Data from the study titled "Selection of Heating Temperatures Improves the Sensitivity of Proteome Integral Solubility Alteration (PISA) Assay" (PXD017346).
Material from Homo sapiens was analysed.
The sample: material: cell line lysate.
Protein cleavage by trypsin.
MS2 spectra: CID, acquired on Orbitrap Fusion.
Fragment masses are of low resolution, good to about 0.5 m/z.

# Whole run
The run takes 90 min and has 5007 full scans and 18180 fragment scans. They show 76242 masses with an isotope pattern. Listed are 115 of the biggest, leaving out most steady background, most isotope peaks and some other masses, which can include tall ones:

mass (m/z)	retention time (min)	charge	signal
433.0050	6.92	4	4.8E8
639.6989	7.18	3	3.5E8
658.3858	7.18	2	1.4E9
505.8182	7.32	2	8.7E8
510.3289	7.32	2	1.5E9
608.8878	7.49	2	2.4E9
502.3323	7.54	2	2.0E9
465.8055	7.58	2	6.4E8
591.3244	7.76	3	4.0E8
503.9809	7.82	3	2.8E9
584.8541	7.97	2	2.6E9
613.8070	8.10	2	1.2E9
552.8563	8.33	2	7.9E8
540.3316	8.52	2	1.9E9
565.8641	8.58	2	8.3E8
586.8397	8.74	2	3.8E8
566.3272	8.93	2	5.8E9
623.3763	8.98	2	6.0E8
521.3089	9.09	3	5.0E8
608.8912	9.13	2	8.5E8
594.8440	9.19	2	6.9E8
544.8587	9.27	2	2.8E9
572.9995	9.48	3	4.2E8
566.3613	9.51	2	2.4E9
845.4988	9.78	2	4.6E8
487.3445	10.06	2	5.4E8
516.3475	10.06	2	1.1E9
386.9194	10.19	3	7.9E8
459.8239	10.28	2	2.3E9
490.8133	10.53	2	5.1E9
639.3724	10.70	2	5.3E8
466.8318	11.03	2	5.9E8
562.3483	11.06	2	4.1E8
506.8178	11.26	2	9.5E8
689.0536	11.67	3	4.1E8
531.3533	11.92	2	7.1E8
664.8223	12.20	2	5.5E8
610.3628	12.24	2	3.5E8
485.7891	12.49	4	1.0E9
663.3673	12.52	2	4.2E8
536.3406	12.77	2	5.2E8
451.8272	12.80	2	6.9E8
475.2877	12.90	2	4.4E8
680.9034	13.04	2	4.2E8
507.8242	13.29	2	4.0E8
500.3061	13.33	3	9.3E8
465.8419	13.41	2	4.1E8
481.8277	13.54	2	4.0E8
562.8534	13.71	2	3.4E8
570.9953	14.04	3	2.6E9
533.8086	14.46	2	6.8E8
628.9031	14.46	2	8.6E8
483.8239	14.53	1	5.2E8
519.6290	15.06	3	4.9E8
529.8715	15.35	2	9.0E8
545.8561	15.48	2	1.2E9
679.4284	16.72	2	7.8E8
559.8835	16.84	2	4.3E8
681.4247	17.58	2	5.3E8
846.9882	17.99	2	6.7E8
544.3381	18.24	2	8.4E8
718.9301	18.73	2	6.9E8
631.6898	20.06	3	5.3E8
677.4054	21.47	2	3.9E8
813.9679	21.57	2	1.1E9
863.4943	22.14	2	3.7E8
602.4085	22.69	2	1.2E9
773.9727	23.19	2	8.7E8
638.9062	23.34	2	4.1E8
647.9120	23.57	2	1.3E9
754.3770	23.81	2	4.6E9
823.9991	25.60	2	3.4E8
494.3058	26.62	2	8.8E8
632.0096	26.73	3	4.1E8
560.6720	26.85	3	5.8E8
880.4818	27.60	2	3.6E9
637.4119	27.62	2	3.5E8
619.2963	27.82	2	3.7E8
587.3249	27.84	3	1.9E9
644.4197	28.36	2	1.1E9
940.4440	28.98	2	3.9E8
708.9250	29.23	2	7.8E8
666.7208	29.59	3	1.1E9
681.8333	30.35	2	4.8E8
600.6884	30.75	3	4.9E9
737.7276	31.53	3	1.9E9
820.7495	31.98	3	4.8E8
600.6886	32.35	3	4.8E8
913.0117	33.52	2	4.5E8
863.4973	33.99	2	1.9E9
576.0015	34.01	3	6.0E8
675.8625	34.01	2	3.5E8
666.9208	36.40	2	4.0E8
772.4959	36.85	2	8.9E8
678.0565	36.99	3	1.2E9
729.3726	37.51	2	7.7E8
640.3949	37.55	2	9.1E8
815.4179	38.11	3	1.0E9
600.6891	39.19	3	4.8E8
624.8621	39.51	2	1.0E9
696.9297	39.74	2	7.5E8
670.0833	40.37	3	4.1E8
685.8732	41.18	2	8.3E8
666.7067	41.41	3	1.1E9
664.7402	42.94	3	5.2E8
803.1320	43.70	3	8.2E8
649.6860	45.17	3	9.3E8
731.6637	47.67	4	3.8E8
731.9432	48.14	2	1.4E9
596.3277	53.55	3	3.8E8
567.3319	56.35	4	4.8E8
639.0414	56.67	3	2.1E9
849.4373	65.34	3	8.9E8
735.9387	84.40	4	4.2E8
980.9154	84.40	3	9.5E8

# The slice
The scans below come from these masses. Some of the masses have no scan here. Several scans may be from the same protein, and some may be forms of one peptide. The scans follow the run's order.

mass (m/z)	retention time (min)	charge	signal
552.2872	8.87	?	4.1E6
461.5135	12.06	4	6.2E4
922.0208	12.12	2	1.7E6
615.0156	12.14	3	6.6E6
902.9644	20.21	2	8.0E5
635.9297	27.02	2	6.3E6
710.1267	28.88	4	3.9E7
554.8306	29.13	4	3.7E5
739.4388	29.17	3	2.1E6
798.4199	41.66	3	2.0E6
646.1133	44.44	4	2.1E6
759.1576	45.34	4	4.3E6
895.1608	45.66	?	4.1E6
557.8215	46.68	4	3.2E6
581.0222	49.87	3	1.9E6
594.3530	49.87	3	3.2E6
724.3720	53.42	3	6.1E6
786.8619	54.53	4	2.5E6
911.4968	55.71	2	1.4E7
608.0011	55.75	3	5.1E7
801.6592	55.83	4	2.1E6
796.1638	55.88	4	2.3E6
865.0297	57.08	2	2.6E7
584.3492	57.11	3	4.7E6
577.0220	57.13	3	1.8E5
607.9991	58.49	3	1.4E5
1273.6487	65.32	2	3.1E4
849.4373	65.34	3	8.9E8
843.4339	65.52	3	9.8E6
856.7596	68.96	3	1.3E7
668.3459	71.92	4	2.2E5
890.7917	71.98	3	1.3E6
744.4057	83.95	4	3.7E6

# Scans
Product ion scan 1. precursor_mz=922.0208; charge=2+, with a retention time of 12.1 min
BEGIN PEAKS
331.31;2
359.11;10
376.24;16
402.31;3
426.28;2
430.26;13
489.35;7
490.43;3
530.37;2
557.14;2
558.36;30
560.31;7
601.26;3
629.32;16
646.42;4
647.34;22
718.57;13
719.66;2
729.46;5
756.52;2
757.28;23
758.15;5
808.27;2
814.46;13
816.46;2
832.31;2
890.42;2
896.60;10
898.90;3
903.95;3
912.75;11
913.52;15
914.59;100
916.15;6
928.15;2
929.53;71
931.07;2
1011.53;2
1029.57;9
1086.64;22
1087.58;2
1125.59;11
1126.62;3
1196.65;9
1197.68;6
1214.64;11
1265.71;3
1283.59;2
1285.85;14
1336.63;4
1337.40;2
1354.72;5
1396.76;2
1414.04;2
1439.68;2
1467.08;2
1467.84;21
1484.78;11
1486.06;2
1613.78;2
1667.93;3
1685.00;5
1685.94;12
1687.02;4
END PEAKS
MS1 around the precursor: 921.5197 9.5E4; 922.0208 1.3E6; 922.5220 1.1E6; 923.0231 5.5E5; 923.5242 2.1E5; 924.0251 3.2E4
Likeliest peptide: [TMT6plex]-EAQAQGDPVASAIK[TMT6plex] (0.99)
Protein: Ribosome quality control complex subunit NEMF (NEMF, O60524)
Labelled peaks: 376.24 (y1), 489.35 (y2), 560.31 (y3), 647.34 (y4), 718.57 (y5), 914.59 (y7), 1029.57 (y8), 1086.64 (y9), 1214.64 (y10), 1285.85 (y11), 1484.78 (y13), 359.11 (b1), 430.26 (b2), 558.36 (b3), 629.32 (b4), 757.28 (b5), 814.46 (b6), 929.53 (b7), 1125.59 (b9), 1196.65 (b10), 1283.59 (b11), 1354.72 (b12), 896.60 (y7-H2O), 1396.76 (y12-NH3), 1265.71 (b11-H2O), 1336.63 (b12-H2O), 331.31 (a1), 402.31 (a2), 530.37 (a3), 601.26 (a4), 729.46 (a5), 1467.84 (b13 or y13-NH3), 490.43 (y2 iso1), 719.66 (y5 iso1), 758.15 (b5 iso1), 1087.58 (y9 iso1), 1126.62 (b9 iso1)

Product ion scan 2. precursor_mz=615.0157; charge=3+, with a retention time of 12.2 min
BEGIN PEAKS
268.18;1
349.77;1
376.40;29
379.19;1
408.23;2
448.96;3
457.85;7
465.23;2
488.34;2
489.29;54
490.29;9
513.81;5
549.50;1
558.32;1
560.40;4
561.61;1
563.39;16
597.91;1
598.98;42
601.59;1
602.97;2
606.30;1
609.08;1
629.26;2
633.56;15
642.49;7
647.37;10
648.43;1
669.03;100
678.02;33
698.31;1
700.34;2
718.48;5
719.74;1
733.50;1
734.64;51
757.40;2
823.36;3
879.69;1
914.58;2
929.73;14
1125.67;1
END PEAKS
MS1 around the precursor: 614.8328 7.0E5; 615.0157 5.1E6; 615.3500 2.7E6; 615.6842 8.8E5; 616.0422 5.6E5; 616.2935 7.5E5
Same neutral mass as scan 1, at another charge and at about the same time. Recurring here: that scan's b5, b7, y1, y2, y3, y4 and y5.
Likeliest peptide: [TMT6plex]-EAQAQGDPVASAIK[TMT6plex] (0.99)
Protein: Ribosome quality control complex subunit NEMF (NEMF, O60524)
Labelled peaks: 376.40 (y1), 489.29 (y2), 560.40 (y3), 647.37 (y4), 718.48 (y5), 457.85 (y7++), 757.40 (b5), 929.73 (b7), 465.23 (b7++), 513.81 (b8++), 563.39 (b9++), 598.98 (b10++), 642.49 (b11++), 678.02 (b12++), 734.64 (b13++), 448.96 (y7-H2O++), 633.56 (b11-H2O++), 669.03 (b12-H2O++), 490.29 (y2 iso1), 648.43 (y4 iso1)

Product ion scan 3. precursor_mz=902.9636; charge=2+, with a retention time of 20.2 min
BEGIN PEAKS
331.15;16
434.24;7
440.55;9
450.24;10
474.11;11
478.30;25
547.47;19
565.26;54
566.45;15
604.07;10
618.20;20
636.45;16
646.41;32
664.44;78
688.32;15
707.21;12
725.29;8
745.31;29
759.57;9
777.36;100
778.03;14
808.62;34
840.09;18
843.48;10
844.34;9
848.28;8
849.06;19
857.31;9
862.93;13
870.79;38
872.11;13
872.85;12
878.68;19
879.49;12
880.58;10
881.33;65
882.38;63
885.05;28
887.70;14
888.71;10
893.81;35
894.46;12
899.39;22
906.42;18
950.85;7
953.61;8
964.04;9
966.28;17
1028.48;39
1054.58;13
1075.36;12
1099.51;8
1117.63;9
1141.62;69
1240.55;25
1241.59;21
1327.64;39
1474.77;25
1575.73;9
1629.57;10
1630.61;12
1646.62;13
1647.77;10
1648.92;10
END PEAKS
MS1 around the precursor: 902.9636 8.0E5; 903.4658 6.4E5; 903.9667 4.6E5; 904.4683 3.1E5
Likeliest peptide: [TMT6plex]-TFSVLEPGGPGGC[Carbamidomethyl]AAR (0.99)
Protein: N-acetylglucosamine-1-phosphodiester alpha-N-acetylglucosaminidase (NAGPA, Q9UK23)
Labelled peaks: 688.32 (y7), 745.31 (y8), 899.39 (y10), 1028.48 (y11), 1141.62 (y12), 1240.55 (y13), 1327.64 (y14), 1474.77 (y15), 331.15 (b1), 478.30 (b2), 565.26 (b3), 777.36 (b5), 906.42 (b6), 1117.63 (b9), 646.41 (b4-H2O), 759.57 (b5-H2O), 1099.51 (b9-H2O), 450.24 (a2), 636.45 (a4), 664.44 (b4 or y14++), 893.81 (parent-H2O++), 566.45 (b3 iso1), 1241.59 (y13 iso1)

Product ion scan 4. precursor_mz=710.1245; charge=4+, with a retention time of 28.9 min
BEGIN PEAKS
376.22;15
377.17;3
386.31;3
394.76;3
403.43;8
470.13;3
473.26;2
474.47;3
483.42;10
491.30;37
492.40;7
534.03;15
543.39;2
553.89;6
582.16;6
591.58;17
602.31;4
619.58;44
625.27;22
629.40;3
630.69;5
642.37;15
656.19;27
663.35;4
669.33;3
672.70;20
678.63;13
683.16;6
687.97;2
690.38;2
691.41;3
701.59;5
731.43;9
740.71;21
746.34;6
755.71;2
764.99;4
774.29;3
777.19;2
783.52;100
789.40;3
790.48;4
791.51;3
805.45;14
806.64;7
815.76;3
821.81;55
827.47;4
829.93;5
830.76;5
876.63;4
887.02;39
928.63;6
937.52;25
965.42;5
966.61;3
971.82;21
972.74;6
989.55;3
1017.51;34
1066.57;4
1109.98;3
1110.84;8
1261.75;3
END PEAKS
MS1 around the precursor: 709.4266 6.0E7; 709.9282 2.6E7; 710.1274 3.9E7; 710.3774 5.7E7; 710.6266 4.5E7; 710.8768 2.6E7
Likeliest peptide: [TMT6plex]-RELHMLATEPPPGITC[Carbamidomethyl]WQDK[TMT6plex] (0.99)
Protein: Ubiquitin-conjugating enzyme E2 T (UBE2T, Q9NPD8)
Labelled peaks: 376.22 (y1), 491.30 (y2), 619.58 (y3), 805.45 (y4), 403.43 (y4++), 965.42 (y5), 483.42 (y5++), 1066.57 (y6), 534.03 (y6++), 971.82 (y15++), 386.31 (b1), 656.19 (b9++), 829.93 (b13++), 625.27 (b15+++), 1017.51 (b16++), 678.63 (b16+++), 740.71 (b17+++), 783.52 (b18+++), 821.81 (b19+++), 473.26 (y2-H2O), 602.31 (y3-NH3), 591.58 (b8++ or b14+++), 377.17 (y1 iso1), 492.40 (y2 iso1), 806.64 (y4 iso1), 966.61 (y5 iso1)

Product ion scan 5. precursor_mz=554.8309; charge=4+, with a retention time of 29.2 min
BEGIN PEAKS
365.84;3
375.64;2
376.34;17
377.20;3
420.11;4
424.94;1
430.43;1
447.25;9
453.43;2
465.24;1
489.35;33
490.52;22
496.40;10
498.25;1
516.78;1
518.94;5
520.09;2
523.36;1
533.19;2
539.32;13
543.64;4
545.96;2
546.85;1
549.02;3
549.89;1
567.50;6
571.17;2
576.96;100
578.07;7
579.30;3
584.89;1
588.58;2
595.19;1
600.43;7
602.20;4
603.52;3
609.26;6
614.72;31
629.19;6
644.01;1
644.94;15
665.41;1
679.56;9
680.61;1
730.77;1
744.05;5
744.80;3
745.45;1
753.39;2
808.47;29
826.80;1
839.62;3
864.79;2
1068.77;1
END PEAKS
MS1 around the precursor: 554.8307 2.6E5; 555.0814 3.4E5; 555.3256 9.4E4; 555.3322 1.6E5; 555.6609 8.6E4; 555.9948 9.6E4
Likeliest peptide: [TMT6plex]-RLQGLSASDVTEQIIK[TMT6plex] (0.90)
Protein: Methyl-CpG-binding domain protein 2 (MBD2, Q9UBB5)
Labelled peaks: 376.34 (y1), 489.35 (y2), 365.84 (y4++), 629.19 (b10++), 679.56 (b11++), 744.05 (b12++), 864.79 (b14++), 377.20 (y1 iso1)

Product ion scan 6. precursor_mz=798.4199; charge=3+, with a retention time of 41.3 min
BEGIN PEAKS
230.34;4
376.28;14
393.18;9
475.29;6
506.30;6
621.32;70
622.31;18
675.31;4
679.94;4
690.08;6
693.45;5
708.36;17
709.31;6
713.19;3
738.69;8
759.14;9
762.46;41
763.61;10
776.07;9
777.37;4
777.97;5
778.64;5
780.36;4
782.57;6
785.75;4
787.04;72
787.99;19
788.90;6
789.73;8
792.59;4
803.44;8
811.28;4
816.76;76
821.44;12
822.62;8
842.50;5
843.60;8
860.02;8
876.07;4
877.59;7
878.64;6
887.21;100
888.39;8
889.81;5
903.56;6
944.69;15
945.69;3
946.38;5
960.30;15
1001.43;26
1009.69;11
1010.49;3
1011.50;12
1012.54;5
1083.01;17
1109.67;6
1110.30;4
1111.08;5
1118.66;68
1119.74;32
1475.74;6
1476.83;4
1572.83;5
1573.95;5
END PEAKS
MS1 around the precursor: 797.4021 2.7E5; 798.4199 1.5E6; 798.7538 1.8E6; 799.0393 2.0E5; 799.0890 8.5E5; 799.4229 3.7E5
Likeliest peptide: [TMT6plex]-YLDSIPPGQYMDSSLVK[TMT6plex] with a sodium ion in place of a proton (+21.982 Da); the site is not settled (0.90)
Protein: Cyclin-dependent kinase 1 (CDK1, P06493)
Labelled peaks: 376.28 (y1), 475.29 (y2), 675.31 (y4), 762.46 (y5), 690.08 (y10++), 1475.74 (y11), 738.69 (y11++), 1572.83 (y12), 787.04 (y12++), 843.60 (y13++), 887.21 (y14++), 944.69 (y15++), 1001.43 (y16++), 393.18 (b1), 506.30 (b2), 621.32 (b3), 708.36 (b4), 821.44 (b5), 816.76 (b12++), 860.02 (b13++), 903.56 (b14++), 960.30 (b15++), 1009.69 (b16++), 777.97 (y12-H2O++), 803.44 (b5-H2O), 622.31 (b3 iso1), 709.31 (b4 iso1), 763.61 (y5 iso1), 822.62 (b5 iso1), 1476.83 (y11 iso1), 1573.95 (y12 iso1)

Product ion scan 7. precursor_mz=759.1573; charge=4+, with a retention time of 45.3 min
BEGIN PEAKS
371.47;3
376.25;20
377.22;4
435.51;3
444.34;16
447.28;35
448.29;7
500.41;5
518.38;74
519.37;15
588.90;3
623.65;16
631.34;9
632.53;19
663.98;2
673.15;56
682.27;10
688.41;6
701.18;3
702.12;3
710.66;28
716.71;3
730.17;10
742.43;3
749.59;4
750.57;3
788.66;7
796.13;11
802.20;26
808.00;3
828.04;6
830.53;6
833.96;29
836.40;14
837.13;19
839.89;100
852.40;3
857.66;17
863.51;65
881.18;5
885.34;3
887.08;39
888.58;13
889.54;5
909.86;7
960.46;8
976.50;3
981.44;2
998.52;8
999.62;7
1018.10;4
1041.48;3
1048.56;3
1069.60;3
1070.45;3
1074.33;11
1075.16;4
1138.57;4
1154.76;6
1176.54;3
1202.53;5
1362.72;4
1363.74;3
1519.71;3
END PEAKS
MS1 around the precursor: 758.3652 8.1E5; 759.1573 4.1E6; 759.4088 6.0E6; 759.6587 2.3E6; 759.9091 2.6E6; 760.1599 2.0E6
Likeliest peptide: [TMT6plex]-DVPFSLC[Carbamidomethyl]QSVGVGQNTDIQQIAAK[TMT6plex] (0.99)
Protein: Homeobox protein TGIF1 (TGIF1, Q15583)
Labelled peaks: 376.25 (y1), 447.28 (y2), 518.38 (y3), 631.34 (y4), 730.17 (y11++), 808.00 (y13++), 836.40 (y14++), 444.34 (b2), 688.41 (b4), 888.58 (b6), 1048.56 (b7), 1176.54 (b8), 632.53 (b9++), 1362.72 (b10), 788.66 (b13++), 852.40 (b14++), 960.46 (b16++), 1074.33 (b18++), 500.41 (y3-H2O), 742.43 (y5-NH3), 377.22 (y1 iso1), 448.29 (y2 iso1), 519.37 (y3 iso1), 889.54 (b6 iso1), 1363.74 (b10 iso1)

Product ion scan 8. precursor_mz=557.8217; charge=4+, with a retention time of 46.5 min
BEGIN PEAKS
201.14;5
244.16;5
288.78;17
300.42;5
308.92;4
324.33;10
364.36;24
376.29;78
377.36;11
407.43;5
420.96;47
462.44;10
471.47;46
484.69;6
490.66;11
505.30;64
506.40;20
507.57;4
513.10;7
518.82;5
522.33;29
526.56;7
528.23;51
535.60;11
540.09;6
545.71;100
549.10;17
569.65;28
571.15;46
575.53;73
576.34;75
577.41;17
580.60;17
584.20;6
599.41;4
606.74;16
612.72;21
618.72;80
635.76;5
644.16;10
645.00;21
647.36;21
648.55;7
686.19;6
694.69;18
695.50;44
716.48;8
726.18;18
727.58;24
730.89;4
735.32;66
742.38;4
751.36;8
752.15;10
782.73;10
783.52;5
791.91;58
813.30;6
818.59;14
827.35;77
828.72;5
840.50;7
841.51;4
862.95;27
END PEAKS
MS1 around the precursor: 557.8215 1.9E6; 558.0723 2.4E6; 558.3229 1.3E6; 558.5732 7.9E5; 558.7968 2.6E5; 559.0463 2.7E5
Likeliest peptide: [TMT6plex]-LQQQLTQAAQELAAEK[TMT6plex] (0.99)
Protein: Early endosome antigen 1 (EEA1, Q15075)
Labelled peaks: 376.29 (y1), 505.30 (y2), 576.34 (y3), 288.78 (y3++), 647.36 (y4), 324.33 (y4++), 580.60 (y9++), 751.36 (y12++), 599.41 (b3), 727.58 (b4), 364.36 (b4++), 840.50 (b5), 571.15 (b8++), 735.32 (b11++), 791.91 (b12++), 827.35 (b13++), 862.95 (b14++), 471.47 (b6++ or b2), 377.36 (y1 iso1), 506.40 (y2 iso1), 577.41 (y3 iso1), 648.55 (y4 iso1), 841.51 (b5 iso1)

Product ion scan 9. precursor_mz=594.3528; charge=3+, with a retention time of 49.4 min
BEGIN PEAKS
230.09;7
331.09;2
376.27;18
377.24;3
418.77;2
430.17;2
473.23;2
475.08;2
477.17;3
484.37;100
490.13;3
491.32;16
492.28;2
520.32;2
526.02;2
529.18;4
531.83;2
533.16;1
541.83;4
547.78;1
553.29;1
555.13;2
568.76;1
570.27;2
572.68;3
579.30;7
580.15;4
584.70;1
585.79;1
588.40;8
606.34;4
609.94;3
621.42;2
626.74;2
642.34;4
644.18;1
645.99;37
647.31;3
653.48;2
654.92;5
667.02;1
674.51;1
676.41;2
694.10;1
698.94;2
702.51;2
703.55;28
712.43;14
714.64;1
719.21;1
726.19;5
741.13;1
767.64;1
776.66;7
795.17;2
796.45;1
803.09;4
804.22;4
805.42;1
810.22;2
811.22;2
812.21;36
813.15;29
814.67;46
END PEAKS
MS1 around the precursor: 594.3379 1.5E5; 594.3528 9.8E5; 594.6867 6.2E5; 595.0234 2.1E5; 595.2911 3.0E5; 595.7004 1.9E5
Likeliest peptide: [TMT6plex]-TVVLGDLLIDDK[TMT6plex] plus a sodium ion in place of a proton (+21.982 Da), site not determined (0.90)
Protein: 5'(3')-deoxyribonucleotidase, cytosolic type (NT5C, Q8TCD5)
Labelled peaks: 376.27 (y1), 491.32 (y2), 606.34 (y3), 541.83 (y7++), 642.34 (b4), 418.77 (b6++), 531.83 (b8++), 645.99 (b10++), 703.55 (b11++), 377.24 (y1 iso1), 492.28 (y2 iso1)

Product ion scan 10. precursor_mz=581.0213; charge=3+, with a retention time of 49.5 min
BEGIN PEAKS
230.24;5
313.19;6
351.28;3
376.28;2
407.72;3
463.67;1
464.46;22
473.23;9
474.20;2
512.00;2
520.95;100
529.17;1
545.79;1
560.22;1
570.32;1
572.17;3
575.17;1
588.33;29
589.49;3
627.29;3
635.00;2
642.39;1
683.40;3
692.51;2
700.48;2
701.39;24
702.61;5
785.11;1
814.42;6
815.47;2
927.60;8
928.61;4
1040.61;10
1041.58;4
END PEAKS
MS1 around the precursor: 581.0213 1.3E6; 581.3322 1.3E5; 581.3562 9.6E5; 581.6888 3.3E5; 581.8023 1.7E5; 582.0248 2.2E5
Likeliest peptide: [TMT6plex]-TVVLGDLLIDD[Dehydrated]K[TMT6plex] (0.80); [TMT6plex]-TVVLGDLLID[Dehydrated]DK[TMT6plex] (0.05)
Protein: 5'(3')-deoxyribonucleotidase, cytosolic type (NT5C, Q8TCD5)
Labelled peaks, taking the likeliest candidate: 376.28 (y1), 473.23 (y2), 588.33 (y3), 701.39 (y4), 351.28 (y4++), 642.39 (b4), 1040.61 (b8), 520.95 (b8++), 635.00 (b10++), 464.46 (y6++ or b7++), 927.60 (y6 or b7), 474.20 (y2 iso1), 589.49 (y3 iso1), 1041.58 (b8 iso1)

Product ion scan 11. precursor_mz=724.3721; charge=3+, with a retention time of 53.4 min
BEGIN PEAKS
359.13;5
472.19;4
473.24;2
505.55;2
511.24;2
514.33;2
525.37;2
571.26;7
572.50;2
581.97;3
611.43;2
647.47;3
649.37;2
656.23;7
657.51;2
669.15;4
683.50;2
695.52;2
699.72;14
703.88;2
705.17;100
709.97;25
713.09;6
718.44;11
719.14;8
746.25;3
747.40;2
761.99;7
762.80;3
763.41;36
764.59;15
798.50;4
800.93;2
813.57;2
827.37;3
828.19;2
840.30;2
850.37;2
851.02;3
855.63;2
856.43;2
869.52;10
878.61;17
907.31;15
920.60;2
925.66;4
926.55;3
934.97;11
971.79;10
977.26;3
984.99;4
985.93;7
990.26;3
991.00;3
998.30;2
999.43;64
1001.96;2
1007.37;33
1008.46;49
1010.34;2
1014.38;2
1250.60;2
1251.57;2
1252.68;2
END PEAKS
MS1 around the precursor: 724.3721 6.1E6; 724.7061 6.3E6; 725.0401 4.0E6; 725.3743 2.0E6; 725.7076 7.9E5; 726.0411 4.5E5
Likeliest peptide: unassigned

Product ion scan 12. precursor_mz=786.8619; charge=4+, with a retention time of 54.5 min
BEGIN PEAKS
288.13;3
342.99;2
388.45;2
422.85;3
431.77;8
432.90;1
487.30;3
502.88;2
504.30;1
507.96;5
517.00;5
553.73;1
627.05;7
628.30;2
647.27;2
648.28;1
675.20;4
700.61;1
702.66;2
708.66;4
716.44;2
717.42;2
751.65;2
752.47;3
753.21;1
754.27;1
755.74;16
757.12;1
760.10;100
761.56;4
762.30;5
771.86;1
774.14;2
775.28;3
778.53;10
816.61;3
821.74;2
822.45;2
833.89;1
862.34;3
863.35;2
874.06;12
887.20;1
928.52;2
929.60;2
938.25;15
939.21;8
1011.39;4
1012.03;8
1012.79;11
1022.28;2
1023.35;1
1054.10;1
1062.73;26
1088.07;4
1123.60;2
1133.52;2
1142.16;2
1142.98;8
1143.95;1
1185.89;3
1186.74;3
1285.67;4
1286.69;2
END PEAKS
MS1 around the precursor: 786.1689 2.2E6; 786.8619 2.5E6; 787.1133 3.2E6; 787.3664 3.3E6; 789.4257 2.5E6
Likeliest peptide: [TMT6plex]-WAC[Carbamidomethyl]QSC[Carbamidomethyl]TFENEAAAVLC[Carbamidomethyl]SIC[Carbamidomethyl]ERPR (0.90)
Protein: E3 ubiquitin-protein ligase RNF31 (RNF31, Q96EP0)
Labelled peaks: 816.61 (y14++), 938.25 (y16++), 1011.39 (y17++), 1142.16 (y19++), 487.30 (b2), 775.28 (b4), 862.34 (b5), 755.74 (y19-H2O+++), 1285.67 (b20-H2O++), 863.35 (b5 iso1)

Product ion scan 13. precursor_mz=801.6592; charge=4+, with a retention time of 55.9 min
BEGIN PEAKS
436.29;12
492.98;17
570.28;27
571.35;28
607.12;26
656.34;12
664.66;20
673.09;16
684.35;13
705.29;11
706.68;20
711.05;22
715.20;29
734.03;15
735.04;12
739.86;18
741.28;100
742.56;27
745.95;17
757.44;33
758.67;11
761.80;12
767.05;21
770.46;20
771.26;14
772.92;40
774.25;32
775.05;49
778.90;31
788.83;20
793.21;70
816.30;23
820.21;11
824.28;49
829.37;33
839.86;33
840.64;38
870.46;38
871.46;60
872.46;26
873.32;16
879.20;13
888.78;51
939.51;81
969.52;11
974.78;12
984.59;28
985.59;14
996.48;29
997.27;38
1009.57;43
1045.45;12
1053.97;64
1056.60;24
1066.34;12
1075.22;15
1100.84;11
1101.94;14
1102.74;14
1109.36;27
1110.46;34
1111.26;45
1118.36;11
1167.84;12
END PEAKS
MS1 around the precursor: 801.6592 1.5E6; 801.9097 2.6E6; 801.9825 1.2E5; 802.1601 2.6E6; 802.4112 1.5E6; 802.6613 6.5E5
Likeliest peptide: unknown

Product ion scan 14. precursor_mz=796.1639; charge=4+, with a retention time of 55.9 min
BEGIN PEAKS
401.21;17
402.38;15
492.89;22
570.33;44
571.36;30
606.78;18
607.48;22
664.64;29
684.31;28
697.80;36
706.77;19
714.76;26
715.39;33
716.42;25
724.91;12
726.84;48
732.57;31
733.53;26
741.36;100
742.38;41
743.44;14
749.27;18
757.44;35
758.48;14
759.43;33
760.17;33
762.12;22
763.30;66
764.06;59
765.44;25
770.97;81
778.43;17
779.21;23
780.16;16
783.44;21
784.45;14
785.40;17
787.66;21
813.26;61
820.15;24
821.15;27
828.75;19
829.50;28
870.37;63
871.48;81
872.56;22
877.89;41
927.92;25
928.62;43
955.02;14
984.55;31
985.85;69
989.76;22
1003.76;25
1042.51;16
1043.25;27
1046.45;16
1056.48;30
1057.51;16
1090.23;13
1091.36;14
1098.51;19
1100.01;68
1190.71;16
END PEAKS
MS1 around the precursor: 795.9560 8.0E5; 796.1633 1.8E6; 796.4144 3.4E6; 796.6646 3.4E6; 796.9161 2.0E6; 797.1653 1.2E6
Likeliest peptide: [TMT6plex]-LDLWNLNNDTEVPTASISVEGNPALNR (0.99)
Protein: Cytoplasmic dynein 1 intermediate chain 2 (DYNC1I2, Q13409)
Labelled peaks: 570.33 (y5), 684.31 (y6), 741.36 (y7), 870.37 (y8), 1056.48 (y10), 763.30 (y15++), 813.26 (y16++), 985.85 (y19++), 1042.51 (y20++), 1100.01 (y21++), 757.44 (b4), 871.48 (b5), 984.55 (b6), 877.89 (b13++ or y17++), 927.92 (y18++ or b14++), 742.38 (y7 iso1), 758.48 (b4 iso1), 872.56 (b5 iso1), 1057.51 (y10 iso1)

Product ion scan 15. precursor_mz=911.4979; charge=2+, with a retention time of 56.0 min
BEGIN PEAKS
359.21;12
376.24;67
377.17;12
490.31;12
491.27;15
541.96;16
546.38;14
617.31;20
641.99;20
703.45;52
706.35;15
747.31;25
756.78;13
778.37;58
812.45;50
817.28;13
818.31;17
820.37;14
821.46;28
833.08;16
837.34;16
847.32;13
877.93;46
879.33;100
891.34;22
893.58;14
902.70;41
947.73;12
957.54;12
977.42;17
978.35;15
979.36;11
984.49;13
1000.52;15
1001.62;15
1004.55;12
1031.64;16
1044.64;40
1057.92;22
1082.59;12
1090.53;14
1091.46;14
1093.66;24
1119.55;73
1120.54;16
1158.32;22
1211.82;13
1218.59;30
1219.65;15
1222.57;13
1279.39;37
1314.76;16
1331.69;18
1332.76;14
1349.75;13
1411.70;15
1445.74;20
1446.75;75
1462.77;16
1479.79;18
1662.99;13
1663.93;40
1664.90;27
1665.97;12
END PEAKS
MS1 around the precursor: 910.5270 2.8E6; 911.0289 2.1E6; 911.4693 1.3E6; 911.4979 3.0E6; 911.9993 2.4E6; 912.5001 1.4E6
Likeliest peptide: [TMT6plex]-IC[Carbamidomethyl]C[Carbamidomethyl]DILDVLDK[TMT6plex] (0.99)
Protein: 14-3-3 protein epsilon (YWHAE, P62258)
Labelled peaks: 376.24 (y1), 491.27 (y2), 703.45 (y4), 1044.64 (y7), 1479.79 (y10), 778.37 (b4), 891.34 (b5), 1004.55 (b6), 1119.55 (b7), 1218.59 (b8), 1331.69 (b9), 1446.75 (b10), 359.21 (y1-NH3), 902.70 (parent-H2O++), 377.17 (y1 iso1), 1120.54 (b7 iso1), 1219.65 (b8 iso1), 1332.76 (b9 iso1)

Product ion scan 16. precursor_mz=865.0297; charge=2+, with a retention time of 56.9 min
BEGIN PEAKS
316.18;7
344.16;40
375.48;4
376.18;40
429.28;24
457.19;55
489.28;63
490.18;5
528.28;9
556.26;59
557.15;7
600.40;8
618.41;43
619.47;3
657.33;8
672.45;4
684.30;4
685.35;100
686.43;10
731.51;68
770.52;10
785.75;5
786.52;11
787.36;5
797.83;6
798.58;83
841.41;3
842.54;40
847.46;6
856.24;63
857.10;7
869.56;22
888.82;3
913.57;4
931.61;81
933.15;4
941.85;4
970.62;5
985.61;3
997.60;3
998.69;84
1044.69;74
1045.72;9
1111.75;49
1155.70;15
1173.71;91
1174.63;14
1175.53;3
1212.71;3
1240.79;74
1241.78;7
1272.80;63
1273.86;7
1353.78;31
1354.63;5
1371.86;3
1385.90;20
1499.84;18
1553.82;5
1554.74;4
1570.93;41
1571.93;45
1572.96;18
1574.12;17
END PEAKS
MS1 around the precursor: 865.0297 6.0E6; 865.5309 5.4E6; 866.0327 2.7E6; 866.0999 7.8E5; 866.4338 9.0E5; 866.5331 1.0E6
Likeliest peptide: [TMT6plex]-NLVELAELELK[TMT6plex] (0.99)
Protein: Sorting nexin-6 (SNX6, Q9UNH7)
Labelled peaks: 376.18 (y1), 489.28 (y2), 618.41 (y3), 731.51 (y4), 931.61 (y6), 1044.69 (y7), 1173.71 (y8), 1272.80 (y9), 1385.90 (y10), 344.16 (b1), 457.19 (b2), 556.26 (b3), 685.35 (b4), 798.58 (b5), 869.56 (b6), 998.69 (b7), 1111.75 (b8), 1240.79 (b9), 1353.78 (b10), 600.40 (y3-H2O), 913.57 (y6-H2O), 1155.70 (y8-H2O), 316.18 (a1), 429.28 (a2), 528.28 (a3), 657.33 (a4), 770.52 (a5), 970.62 (a7), 1212.71 (a9), 856.24 (parent-H2O++), 490.18 (y2 iso1), 557.15 (b3 iso1), 619.47 (y3 iso1), 686.43 (b4 iso1), 1045.72 (y7 iso1), 1174.63 (y8 iso1), 1241.78 (b9 iso1), 1273.86 (y9 iso1), 1354.63 (b10 iso1)

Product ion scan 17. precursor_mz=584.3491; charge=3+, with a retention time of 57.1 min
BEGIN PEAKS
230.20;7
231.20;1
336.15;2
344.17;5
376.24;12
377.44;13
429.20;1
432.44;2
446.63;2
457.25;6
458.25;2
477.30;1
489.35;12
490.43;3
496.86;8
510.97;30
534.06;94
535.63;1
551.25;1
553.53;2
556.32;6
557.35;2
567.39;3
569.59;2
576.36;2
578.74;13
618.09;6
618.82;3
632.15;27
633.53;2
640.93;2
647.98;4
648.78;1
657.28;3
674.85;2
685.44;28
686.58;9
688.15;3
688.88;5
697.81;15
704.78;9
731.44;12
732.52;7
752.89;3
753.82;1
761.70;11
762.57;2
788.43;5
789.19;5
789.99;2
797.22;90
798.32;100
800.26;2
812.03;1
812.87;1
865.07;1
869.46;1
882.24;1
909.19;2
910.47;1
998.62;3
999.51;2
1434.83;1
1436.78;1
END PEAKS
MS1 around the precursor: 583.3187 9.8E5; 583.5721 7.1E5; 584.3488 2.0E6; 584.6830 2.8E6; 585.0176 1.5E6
Likeliest peptide: no confident match

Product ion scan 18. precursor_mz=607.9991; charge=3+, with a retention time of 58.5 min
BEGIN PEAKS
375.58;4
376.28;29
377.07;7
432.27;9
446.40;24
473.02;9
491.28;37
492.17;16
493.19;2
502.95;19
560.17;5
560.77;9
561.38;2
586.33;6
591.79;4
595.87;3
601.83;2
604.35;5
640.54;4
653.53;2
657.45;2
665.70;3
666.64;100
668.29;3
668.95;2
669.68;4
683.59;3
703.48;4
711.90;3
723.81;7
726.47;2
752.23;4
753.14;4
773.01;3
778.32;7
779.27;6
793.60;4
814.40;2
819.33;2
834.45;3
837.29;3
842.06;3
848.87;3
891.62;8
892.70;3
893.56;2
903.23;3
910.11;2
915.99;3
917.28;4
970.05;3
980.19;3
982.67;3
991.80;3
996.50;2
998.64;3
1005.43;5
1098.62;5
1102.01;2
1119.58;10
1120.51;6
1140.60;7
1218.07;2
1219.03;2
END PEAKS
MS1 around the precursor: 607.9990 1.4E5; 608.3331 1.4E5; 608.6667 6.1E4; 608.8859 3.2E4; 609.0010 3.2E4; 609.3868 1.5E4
Same neutral mass as scan 15, in a different charge state, but 2 min later. Shared peaks include that scan's b4, b7, y1, y2 and y4.
Likeliest peptide: [TMT6plex]-IC[Carbamidomethyl]C[Carbamidomethyl]DILDVLDK[TMT6plex] (0.99)
Protein: 14-3-3 protein epsilon (YWHAE, P62258)
Labelled peaks: 376.28 (y1), 491.28 (y2), 604.35 (y3), 703.48 (y4), 778.32 (b4), 446.40 (b5++), 502.95 (b6++), 1119.58 (b7), 560.77 (b7++), 666.64 (b9++), 723.81 (b10++), 586.33 (y3-H2O), 492.17 (y2 iso1), 1120.51 (b7 iso1)

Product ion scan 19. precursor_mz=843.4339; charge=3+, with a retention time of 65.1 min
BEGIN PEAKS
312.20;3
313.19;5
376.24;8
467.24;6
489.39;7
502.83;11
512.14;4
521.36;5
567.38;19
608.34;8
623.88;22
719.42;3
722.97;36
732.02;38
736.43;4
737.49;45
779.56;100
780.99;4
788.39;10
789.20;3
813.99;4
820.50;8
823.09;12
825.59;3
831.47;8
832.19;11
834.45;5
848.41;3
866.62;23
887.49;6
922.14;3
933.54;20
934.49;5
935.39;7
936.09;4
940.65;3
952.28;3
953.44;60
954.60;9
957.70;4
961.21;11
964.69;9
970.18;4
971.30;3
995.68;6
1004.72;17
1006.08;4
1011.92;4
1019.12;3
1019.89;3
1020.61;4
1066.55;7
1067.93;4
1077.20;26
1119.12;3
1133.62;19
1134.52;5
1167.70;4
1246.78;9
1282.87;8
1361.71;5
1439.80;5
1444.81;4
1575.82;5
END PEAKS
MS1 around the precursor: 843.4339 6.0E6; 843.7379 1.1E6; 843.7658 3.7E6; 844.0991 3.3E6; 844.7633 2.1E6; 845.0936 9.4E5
Likeliest peptide: [TMT6plex]-AAFDDAIAELDTLSEES[Dehydrated]YK[TMT6plex] (0.75); [TMT6plex]-AAFDDAIAELDTLSEE[Dehydrated]SYK[TMT6plex] (0.05)
Protein: 14-3-3 protein epsilon (YWHAE, P62258)
Labelled peaks, taking the likeliest candidate: 376.24 (y1), 608.34 (y3), 737.49 (y4), 866.62 (y5), 953.44 (y6), 1066.55 (y7), 1167.70 (y8), 1282.87 (y9), 820.50 (b6), 933.54 (b7), 1004.72 (b8), 502.83 (b8++), 1133.62 (b9), 567.38 (b9++), 1246.78 (b10), 623.88 (b10++), 1361.71 (b11), 732.02 (b12++), 1575.82 (b13), 788.39 (b13++), 832.19 (b14++), 961.21 (b16++), 995.68 (b17++), 1077.20 (b18++), 521.36 (y2-H2O), 719.42 (y4-H2O), 1444.81 (b12-H2O), 722.97 (b12-H2O++), 779.56 (b13-H2O++), 823.09 (b14-H2O++), 887.49 (b15-H2O++), 934.49 (b7 iso1), 954.60 (y6 iso1), 1134.52 (b9 iso1)

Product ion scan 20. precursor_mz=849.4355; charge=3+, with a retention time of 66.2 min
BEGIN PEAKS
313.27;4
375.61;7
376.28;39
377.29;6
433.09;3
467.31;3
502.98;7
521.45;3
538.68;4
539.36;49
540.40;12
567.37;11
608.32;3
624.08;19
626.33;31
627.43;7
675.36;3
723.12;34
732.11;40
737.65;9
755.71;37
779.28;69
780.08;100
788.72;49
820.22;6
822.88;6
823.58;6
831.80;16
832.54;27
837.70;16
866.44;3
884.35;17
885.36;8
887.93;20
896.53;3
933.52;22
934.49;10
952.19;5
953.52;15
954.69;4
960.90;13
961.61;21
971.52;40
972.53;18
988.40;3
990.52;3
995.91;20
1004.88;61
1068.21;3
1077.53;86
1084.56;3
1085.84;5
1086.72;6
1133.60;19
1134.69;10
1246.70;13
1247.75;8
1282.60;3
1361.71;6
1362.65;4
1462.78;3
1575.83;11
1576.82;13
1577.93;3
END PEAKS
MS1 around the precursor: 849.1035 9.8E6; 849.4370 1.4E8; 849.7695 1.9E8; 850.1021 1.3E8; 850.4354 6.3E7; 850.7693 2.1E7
Likeliest peptide: [TMT6plex]-AAFDDAIAELDTLSEESYK[TMT6plex] (0.99)
Protein: 14-3-3 protein epsilon (YWHAE, P62258)
Labelled peaks: 376.28 (y1), 539.36 (y2), 626.33 (y3), 884.35 (y5), 971.52 (y6), 1084.56 (y7), 933.52 (b7), 467.31 (b7++), 1133.60 (b9), 567.37 (b9++), 1246.70 (b10), 624.08 (b10++), 1361.71 (b11), 1462.78 (b12), 732.11 (b12++), 1575.83 (b13), 788.72 (b13++), 831.80 (b14++), 896.53 (b15++), 960.90 (b16++), 1004.88 (b17++), 521.45 (y2-H2O), 608.32 (y3-H2O), 866.44 (y5-H2O), 953.52 (y6-H2O), 723.12 (b12-H2O++), 822.88 (b14-H2O++), 952.19 (b16-H2O++), 887.93 (b15-H2O++ or b15-NH3++), 377.29 (y1 iso1), 540.40 (y2 iso1), 627.43 (y3 iso1), 885.36 (y5 iso1), 934.49 (b7 iso1), 954.69 (y6-H2O iso1), 972.53 (y6 iso1), 1134.69 (b9 iso1), 1247.75 (b10 iso1), 1362.65 (b11 iso1)

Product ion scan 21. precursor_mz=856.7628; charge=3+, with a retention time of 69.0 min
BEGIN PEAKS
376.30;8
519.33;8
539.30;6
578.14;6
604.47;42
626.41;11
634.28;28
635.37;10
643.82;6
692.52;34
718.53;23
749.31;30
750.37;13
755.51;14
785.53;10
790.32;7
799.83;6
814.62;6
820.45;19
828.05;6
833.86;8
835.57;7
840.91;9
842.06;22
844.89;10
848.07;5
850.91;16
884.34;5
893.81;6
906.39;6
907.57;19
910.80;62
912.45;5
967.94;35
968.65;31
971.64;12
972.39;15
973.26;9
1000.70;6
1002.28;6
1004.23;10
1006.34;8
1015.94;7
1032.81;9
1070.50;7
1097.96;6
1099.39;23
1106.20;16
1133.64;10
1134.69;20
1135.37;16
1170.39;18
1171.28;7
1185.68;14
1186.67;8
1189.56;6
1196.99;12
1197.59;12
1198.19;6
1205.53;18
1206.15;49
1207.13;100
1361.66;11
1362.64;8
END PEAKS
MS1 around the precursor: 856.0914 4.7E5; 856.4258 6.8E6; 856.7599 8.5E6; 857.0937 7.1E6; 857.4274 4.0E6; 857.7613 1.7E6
Against scan 20, the neutral mass is about 21.98 Da heavier. Recurring here: scan 20's b9, b11, y1, y2 and y3. Shifted by that mass, divided by the ion's charge: scan 20's b15++ to 907.57, b16++ to 972.39, y5 to 906.39.
Likeliest peptide: [TMT6plex]-AAFDDAIAELDTLSEESYK[TMT6plex] plus a sodium ion in place of a proton (+21.982 Da), site not determined (0.90)
Protein: 14-3-3 protein epsilon (YWHAE, P62258)
Labelled peaks: 376.30 (y1), 539.30 (y2), 626.41 (y3), 755.51 (y4), 906.39 (y5), 604.47 (y8++), 718.53 (y10++), 910.80 (y14++), 967.94 (y15++), 1099.39 (y17++), 1134.69 (y18++), 519.33 (b3), 634.28 (b4), 749.31 (b5), 820.45 (b6), 1133.64 (b9), 1361.66 (b11), 907.57 (b15++), 972.39 (b16++), 1189.56 (y8-H2O), 1006.34 (b17-H2O++), 850.91 (parent-H2O+++), 635.37 (b4 iso1), 750.37 (b5 iso1), 1362.64 (b11 iso1)

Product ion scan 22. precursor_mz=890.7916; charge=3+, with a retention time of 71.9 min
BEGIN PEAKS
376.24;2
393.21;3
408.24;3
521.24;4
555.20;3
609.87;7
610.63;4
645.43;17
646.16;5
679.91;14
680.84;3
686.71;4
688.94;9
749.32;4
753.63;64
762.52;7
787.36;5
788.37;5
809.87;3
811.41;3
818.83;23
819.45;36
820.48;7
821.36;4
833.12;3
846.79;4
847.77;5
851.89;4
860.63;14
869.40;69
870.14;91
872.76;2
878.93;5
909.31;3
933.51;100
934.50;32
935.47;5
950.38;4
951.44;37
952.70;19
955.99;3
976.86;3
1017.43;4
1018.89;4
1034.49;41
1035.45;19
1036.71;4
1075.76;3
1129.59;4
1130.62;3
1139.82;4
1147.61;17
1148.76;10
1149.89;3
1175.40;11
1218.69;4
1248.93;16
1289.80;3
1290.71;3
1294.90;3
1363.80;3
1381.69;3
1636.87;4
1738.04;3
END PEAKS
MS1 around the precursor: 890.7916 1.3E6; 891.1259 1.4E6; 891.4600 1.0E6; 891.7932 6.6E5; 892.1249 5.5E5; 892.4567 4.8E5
Likeliest peptide: [TMT6plex]-QPMYAMPGLASFLTPSDLQAFR (0.99)
Protein: TOX high mobility group box family member 2 (TOX2, Q96NM4)
Labelled peaks: 393.21 (y3), 521.24 (y4), 933.51 (y8), 1034.49 (y9), 1147.61 (y10), 1381.69 (y12), 951.44 (b6), 1218.69 (b9), 1289.80 (b10), 645.43 (b10++), 688.94 (b11++), 762.52 (b12++), 1636.87 (b13), 818.83 (b13++), 1738.04 (b14), 869.40 (b14++), 1075.76 (b18++), 1139.82 (b19++), 1175.40 (b20++), 1248.93 (b21++), 376.24 (y3-NH3), 1017.43 (y9-NH3), 1129.59 (y10-H2O), 679.91 (b11-H2O++), 753.63 (b12-H2O++), 809.87 (b13-H2O++), 860.63 (y16++ or b14-H2O++), 952.70 (b16-H2O++ or y18-H2O++), 934.50 (y8 iso1), 1035.45 (y9 iso1), 1148.76 (y10 iso1)

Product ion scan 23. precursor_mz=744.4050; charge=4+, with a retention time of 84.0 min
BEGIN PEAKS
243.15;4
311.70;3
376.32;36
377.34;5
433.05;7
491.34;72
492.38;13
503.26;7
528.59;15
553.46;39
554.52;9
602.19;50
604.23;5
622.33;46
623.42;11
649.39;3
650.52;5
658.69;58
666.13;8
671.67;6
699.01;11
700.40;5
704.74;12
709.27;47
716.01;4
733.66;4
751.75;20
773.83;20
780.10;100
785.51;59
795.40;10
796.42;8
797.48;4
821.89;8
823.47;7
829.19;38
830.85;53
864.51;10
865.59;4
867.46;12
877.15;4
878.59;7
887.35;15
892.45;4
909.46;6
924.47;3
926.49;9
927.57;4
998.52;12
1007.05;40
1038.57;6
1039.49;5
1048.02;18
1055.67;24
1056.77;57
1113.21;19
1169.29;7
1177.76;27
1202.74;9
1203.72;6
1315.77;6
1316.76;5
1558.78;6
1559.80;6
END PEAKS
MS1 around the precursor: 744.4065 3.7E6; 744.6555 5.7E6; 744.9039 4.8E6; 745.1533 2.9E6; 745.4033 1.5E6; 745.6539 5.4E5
Likeliest peptide: [TMT6plex]-PLIPFEEFINEPLNEVLEMDK[TMT6plex] (0.99)
Protein: Ubiquitin-protein ligase E3A (UBE3A, Q05086)
Labelled peaks: 376.32 (y1), 491.34 (y2), 622.33 (y3), 311.70 (y3++), 864.51 (y5), 709.27 (y10++), 773.83 (y11++), 830.85 (y12++), 887.35 (y13++), 553.46 (b3), 650.52 (b4), 926.49 (b6), 1055.67 (b7), 528.59 (b7++), 1202.74 (b8), 1315.77 (b9), 658.69 (b9++), 1558.78 (b11), 780.10 (b11++), 377.34 (y1 iso1), 492.38 (y2 iso1), 554.52 (b3 iso1), 623.42 (y3 iso1), 865.59 (y5 iso1), 927.57 (b6 iso1), 1203.72 (b8 iso1), 1316.76 (b9 iso1), 1559.80 (b11 iso1)

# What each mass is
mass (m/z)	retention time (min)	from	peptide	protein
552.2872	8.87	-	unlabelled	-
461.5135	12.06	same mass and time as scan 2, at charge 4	[TMT6plex]-EAQAQGDPVASAIK[TMT6plex]	NEMF
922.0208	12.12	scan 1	[TMT6plex]-EAQAQGDPVASAIK[TMT6plex]	NEMF
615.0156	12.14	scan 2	[TMT6plex]-EAQAQGDPVASAIK[TMT6plex]	NEMF
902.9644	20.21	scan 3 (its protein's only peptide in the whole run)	[TMT6plex]-TFSVLEPGGPGGC[Carbamidomethyl]AAR	NAGPA (rests on one peptide)
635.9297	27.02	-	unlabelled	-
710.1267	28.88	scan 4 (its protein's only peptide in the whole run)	[TMT6plex]-RELHMLATEPPPGITC[Carbamidomethyl]WQDK[TMT6plex]	UBE2T (rests on one peptide)
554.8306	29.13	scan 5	[TMT6plex]-RLQGLSASDVTEQIIK[TMT6plex]	MBD2
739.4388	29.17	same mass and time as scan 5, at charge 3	[TMT6plex]-RLQGLSASDVTEQIIK[TMT6plex]	MBD2
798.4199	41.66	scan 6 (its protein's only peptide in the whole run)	[TMT6plex]-YLDSIPPGQYMDSSLVK[TMT6plex] and a sodium ion in place of a proton (+21.982 Da), position not fixed by the fragments	CDK1 (rests on one peptide)
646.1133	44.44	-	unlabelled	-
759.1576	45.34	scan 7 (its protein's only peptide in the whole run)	[TMT6plex]-DVPFSLC[Carbamidomethyl]QSVGVGQNTDIQQIAAK[TMT6plex]	TGIF1 (rests on one peptide)
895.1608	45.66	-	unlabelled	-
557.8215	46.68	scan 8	[TMT6plex]-LQQQLTQAAQELAAEK[TMT6plex]	EEA1
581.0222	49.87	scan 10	[TMT6plex]-TVVLGDLLIDD[Dehydrated]K[TMT6plex] (site uncertain)	NT5C
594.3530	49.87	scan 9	[TMT6plex]-TVVLGDLLIDDK[TMT6plex] + a sodium ion in place of a proton (+21.982 Da) (site open)	NT5C
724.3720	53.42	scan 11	unlabelled	-
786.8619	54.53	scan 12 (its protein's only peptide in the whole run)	[TMT6plex]-WAC[Carbamidomethyl]QSC[Carbamidomethyl]TFENEAAAVLC[Carbamidomethyl]SIC[Carbamidomethyl]ERPR	RNF31 (rests on one peptide)
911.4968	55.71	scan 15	[TMT6plex]-IC[Carbamidomethyl]C[Carbamidomethyl]DILDVLDK[TMT6plex]	YWHAE
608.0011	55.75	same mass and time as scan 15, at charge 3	[TMT6plex]-IC[Carbamidomethyl]C[Carbamidomethyl]DILDVLDK[TMT6plex]	YWHAE
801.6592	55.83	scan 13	unlabelled	-
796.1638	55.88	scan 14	[TMT6plex]-LDLWNLNNDTEVPTASISVEGNPALNR	DYNC1I2
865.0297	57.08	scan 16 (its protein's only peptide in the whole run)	[TMT6plex]-NLVELAELELK[TMT6plex]	SNX6 (rests on one peptide)
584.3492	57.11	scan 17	unlabelled	-
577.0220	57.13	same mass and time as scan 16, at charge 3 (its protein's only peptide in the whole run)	[TMT6plex]-NLVELAELELK[TMT6plex]	SNX6 (rests on one peptide)
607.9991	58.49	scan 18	[TMT6plex]-IC[Carbamidomethyl]C[Carbamidomethyl]DILDVLDK[TMT6plex]	YWHAE
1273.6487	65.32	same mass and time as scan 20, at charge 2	[TMT6plex]-AAFDDAIAELDTLSEESYK[TMT6plex]	YWHAE
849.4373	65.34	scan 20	[TMT6plex]-AAFDDAIAELDTLSEESYK[TMT6plex]	YWHAE
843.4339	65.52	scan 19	[TMT6plex]-AAFDDAIAELDTLSEES[Dehydrated]YK[TMT6plex] (site uncertain)	YWHAE
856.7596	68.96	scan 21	[TMT6plex]-AAFDDAIAELDTLSEESYK[TMT6plex] plus a sodium ion in place of a proton (+21.982 Da), site not determined	YWHAE
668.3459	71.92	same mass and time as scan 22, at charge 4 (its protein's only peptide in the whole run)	[TMT6plex]-QPMYAMPGLASFLTPSDLQAFR	TOX2 (rests on one peptide)
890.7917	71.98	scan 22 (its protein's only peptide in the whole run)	[TMT6plex]-QPMYAMPGLASFLTPSDLQAFR	TOX2 (rests on one peptide)
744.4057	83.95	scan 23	[TMT6plex]-PLIPFEEFINEPLNEVLEMDK[TMT6plex]	UBE3A

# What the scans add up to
- Scans 15, 18, 19, 20 and 21: 2 peptides of 14-3-3 protein epsilon (YWHAE, P62258). These scans cover residues 96-106 and 197-215 of its 255 residues.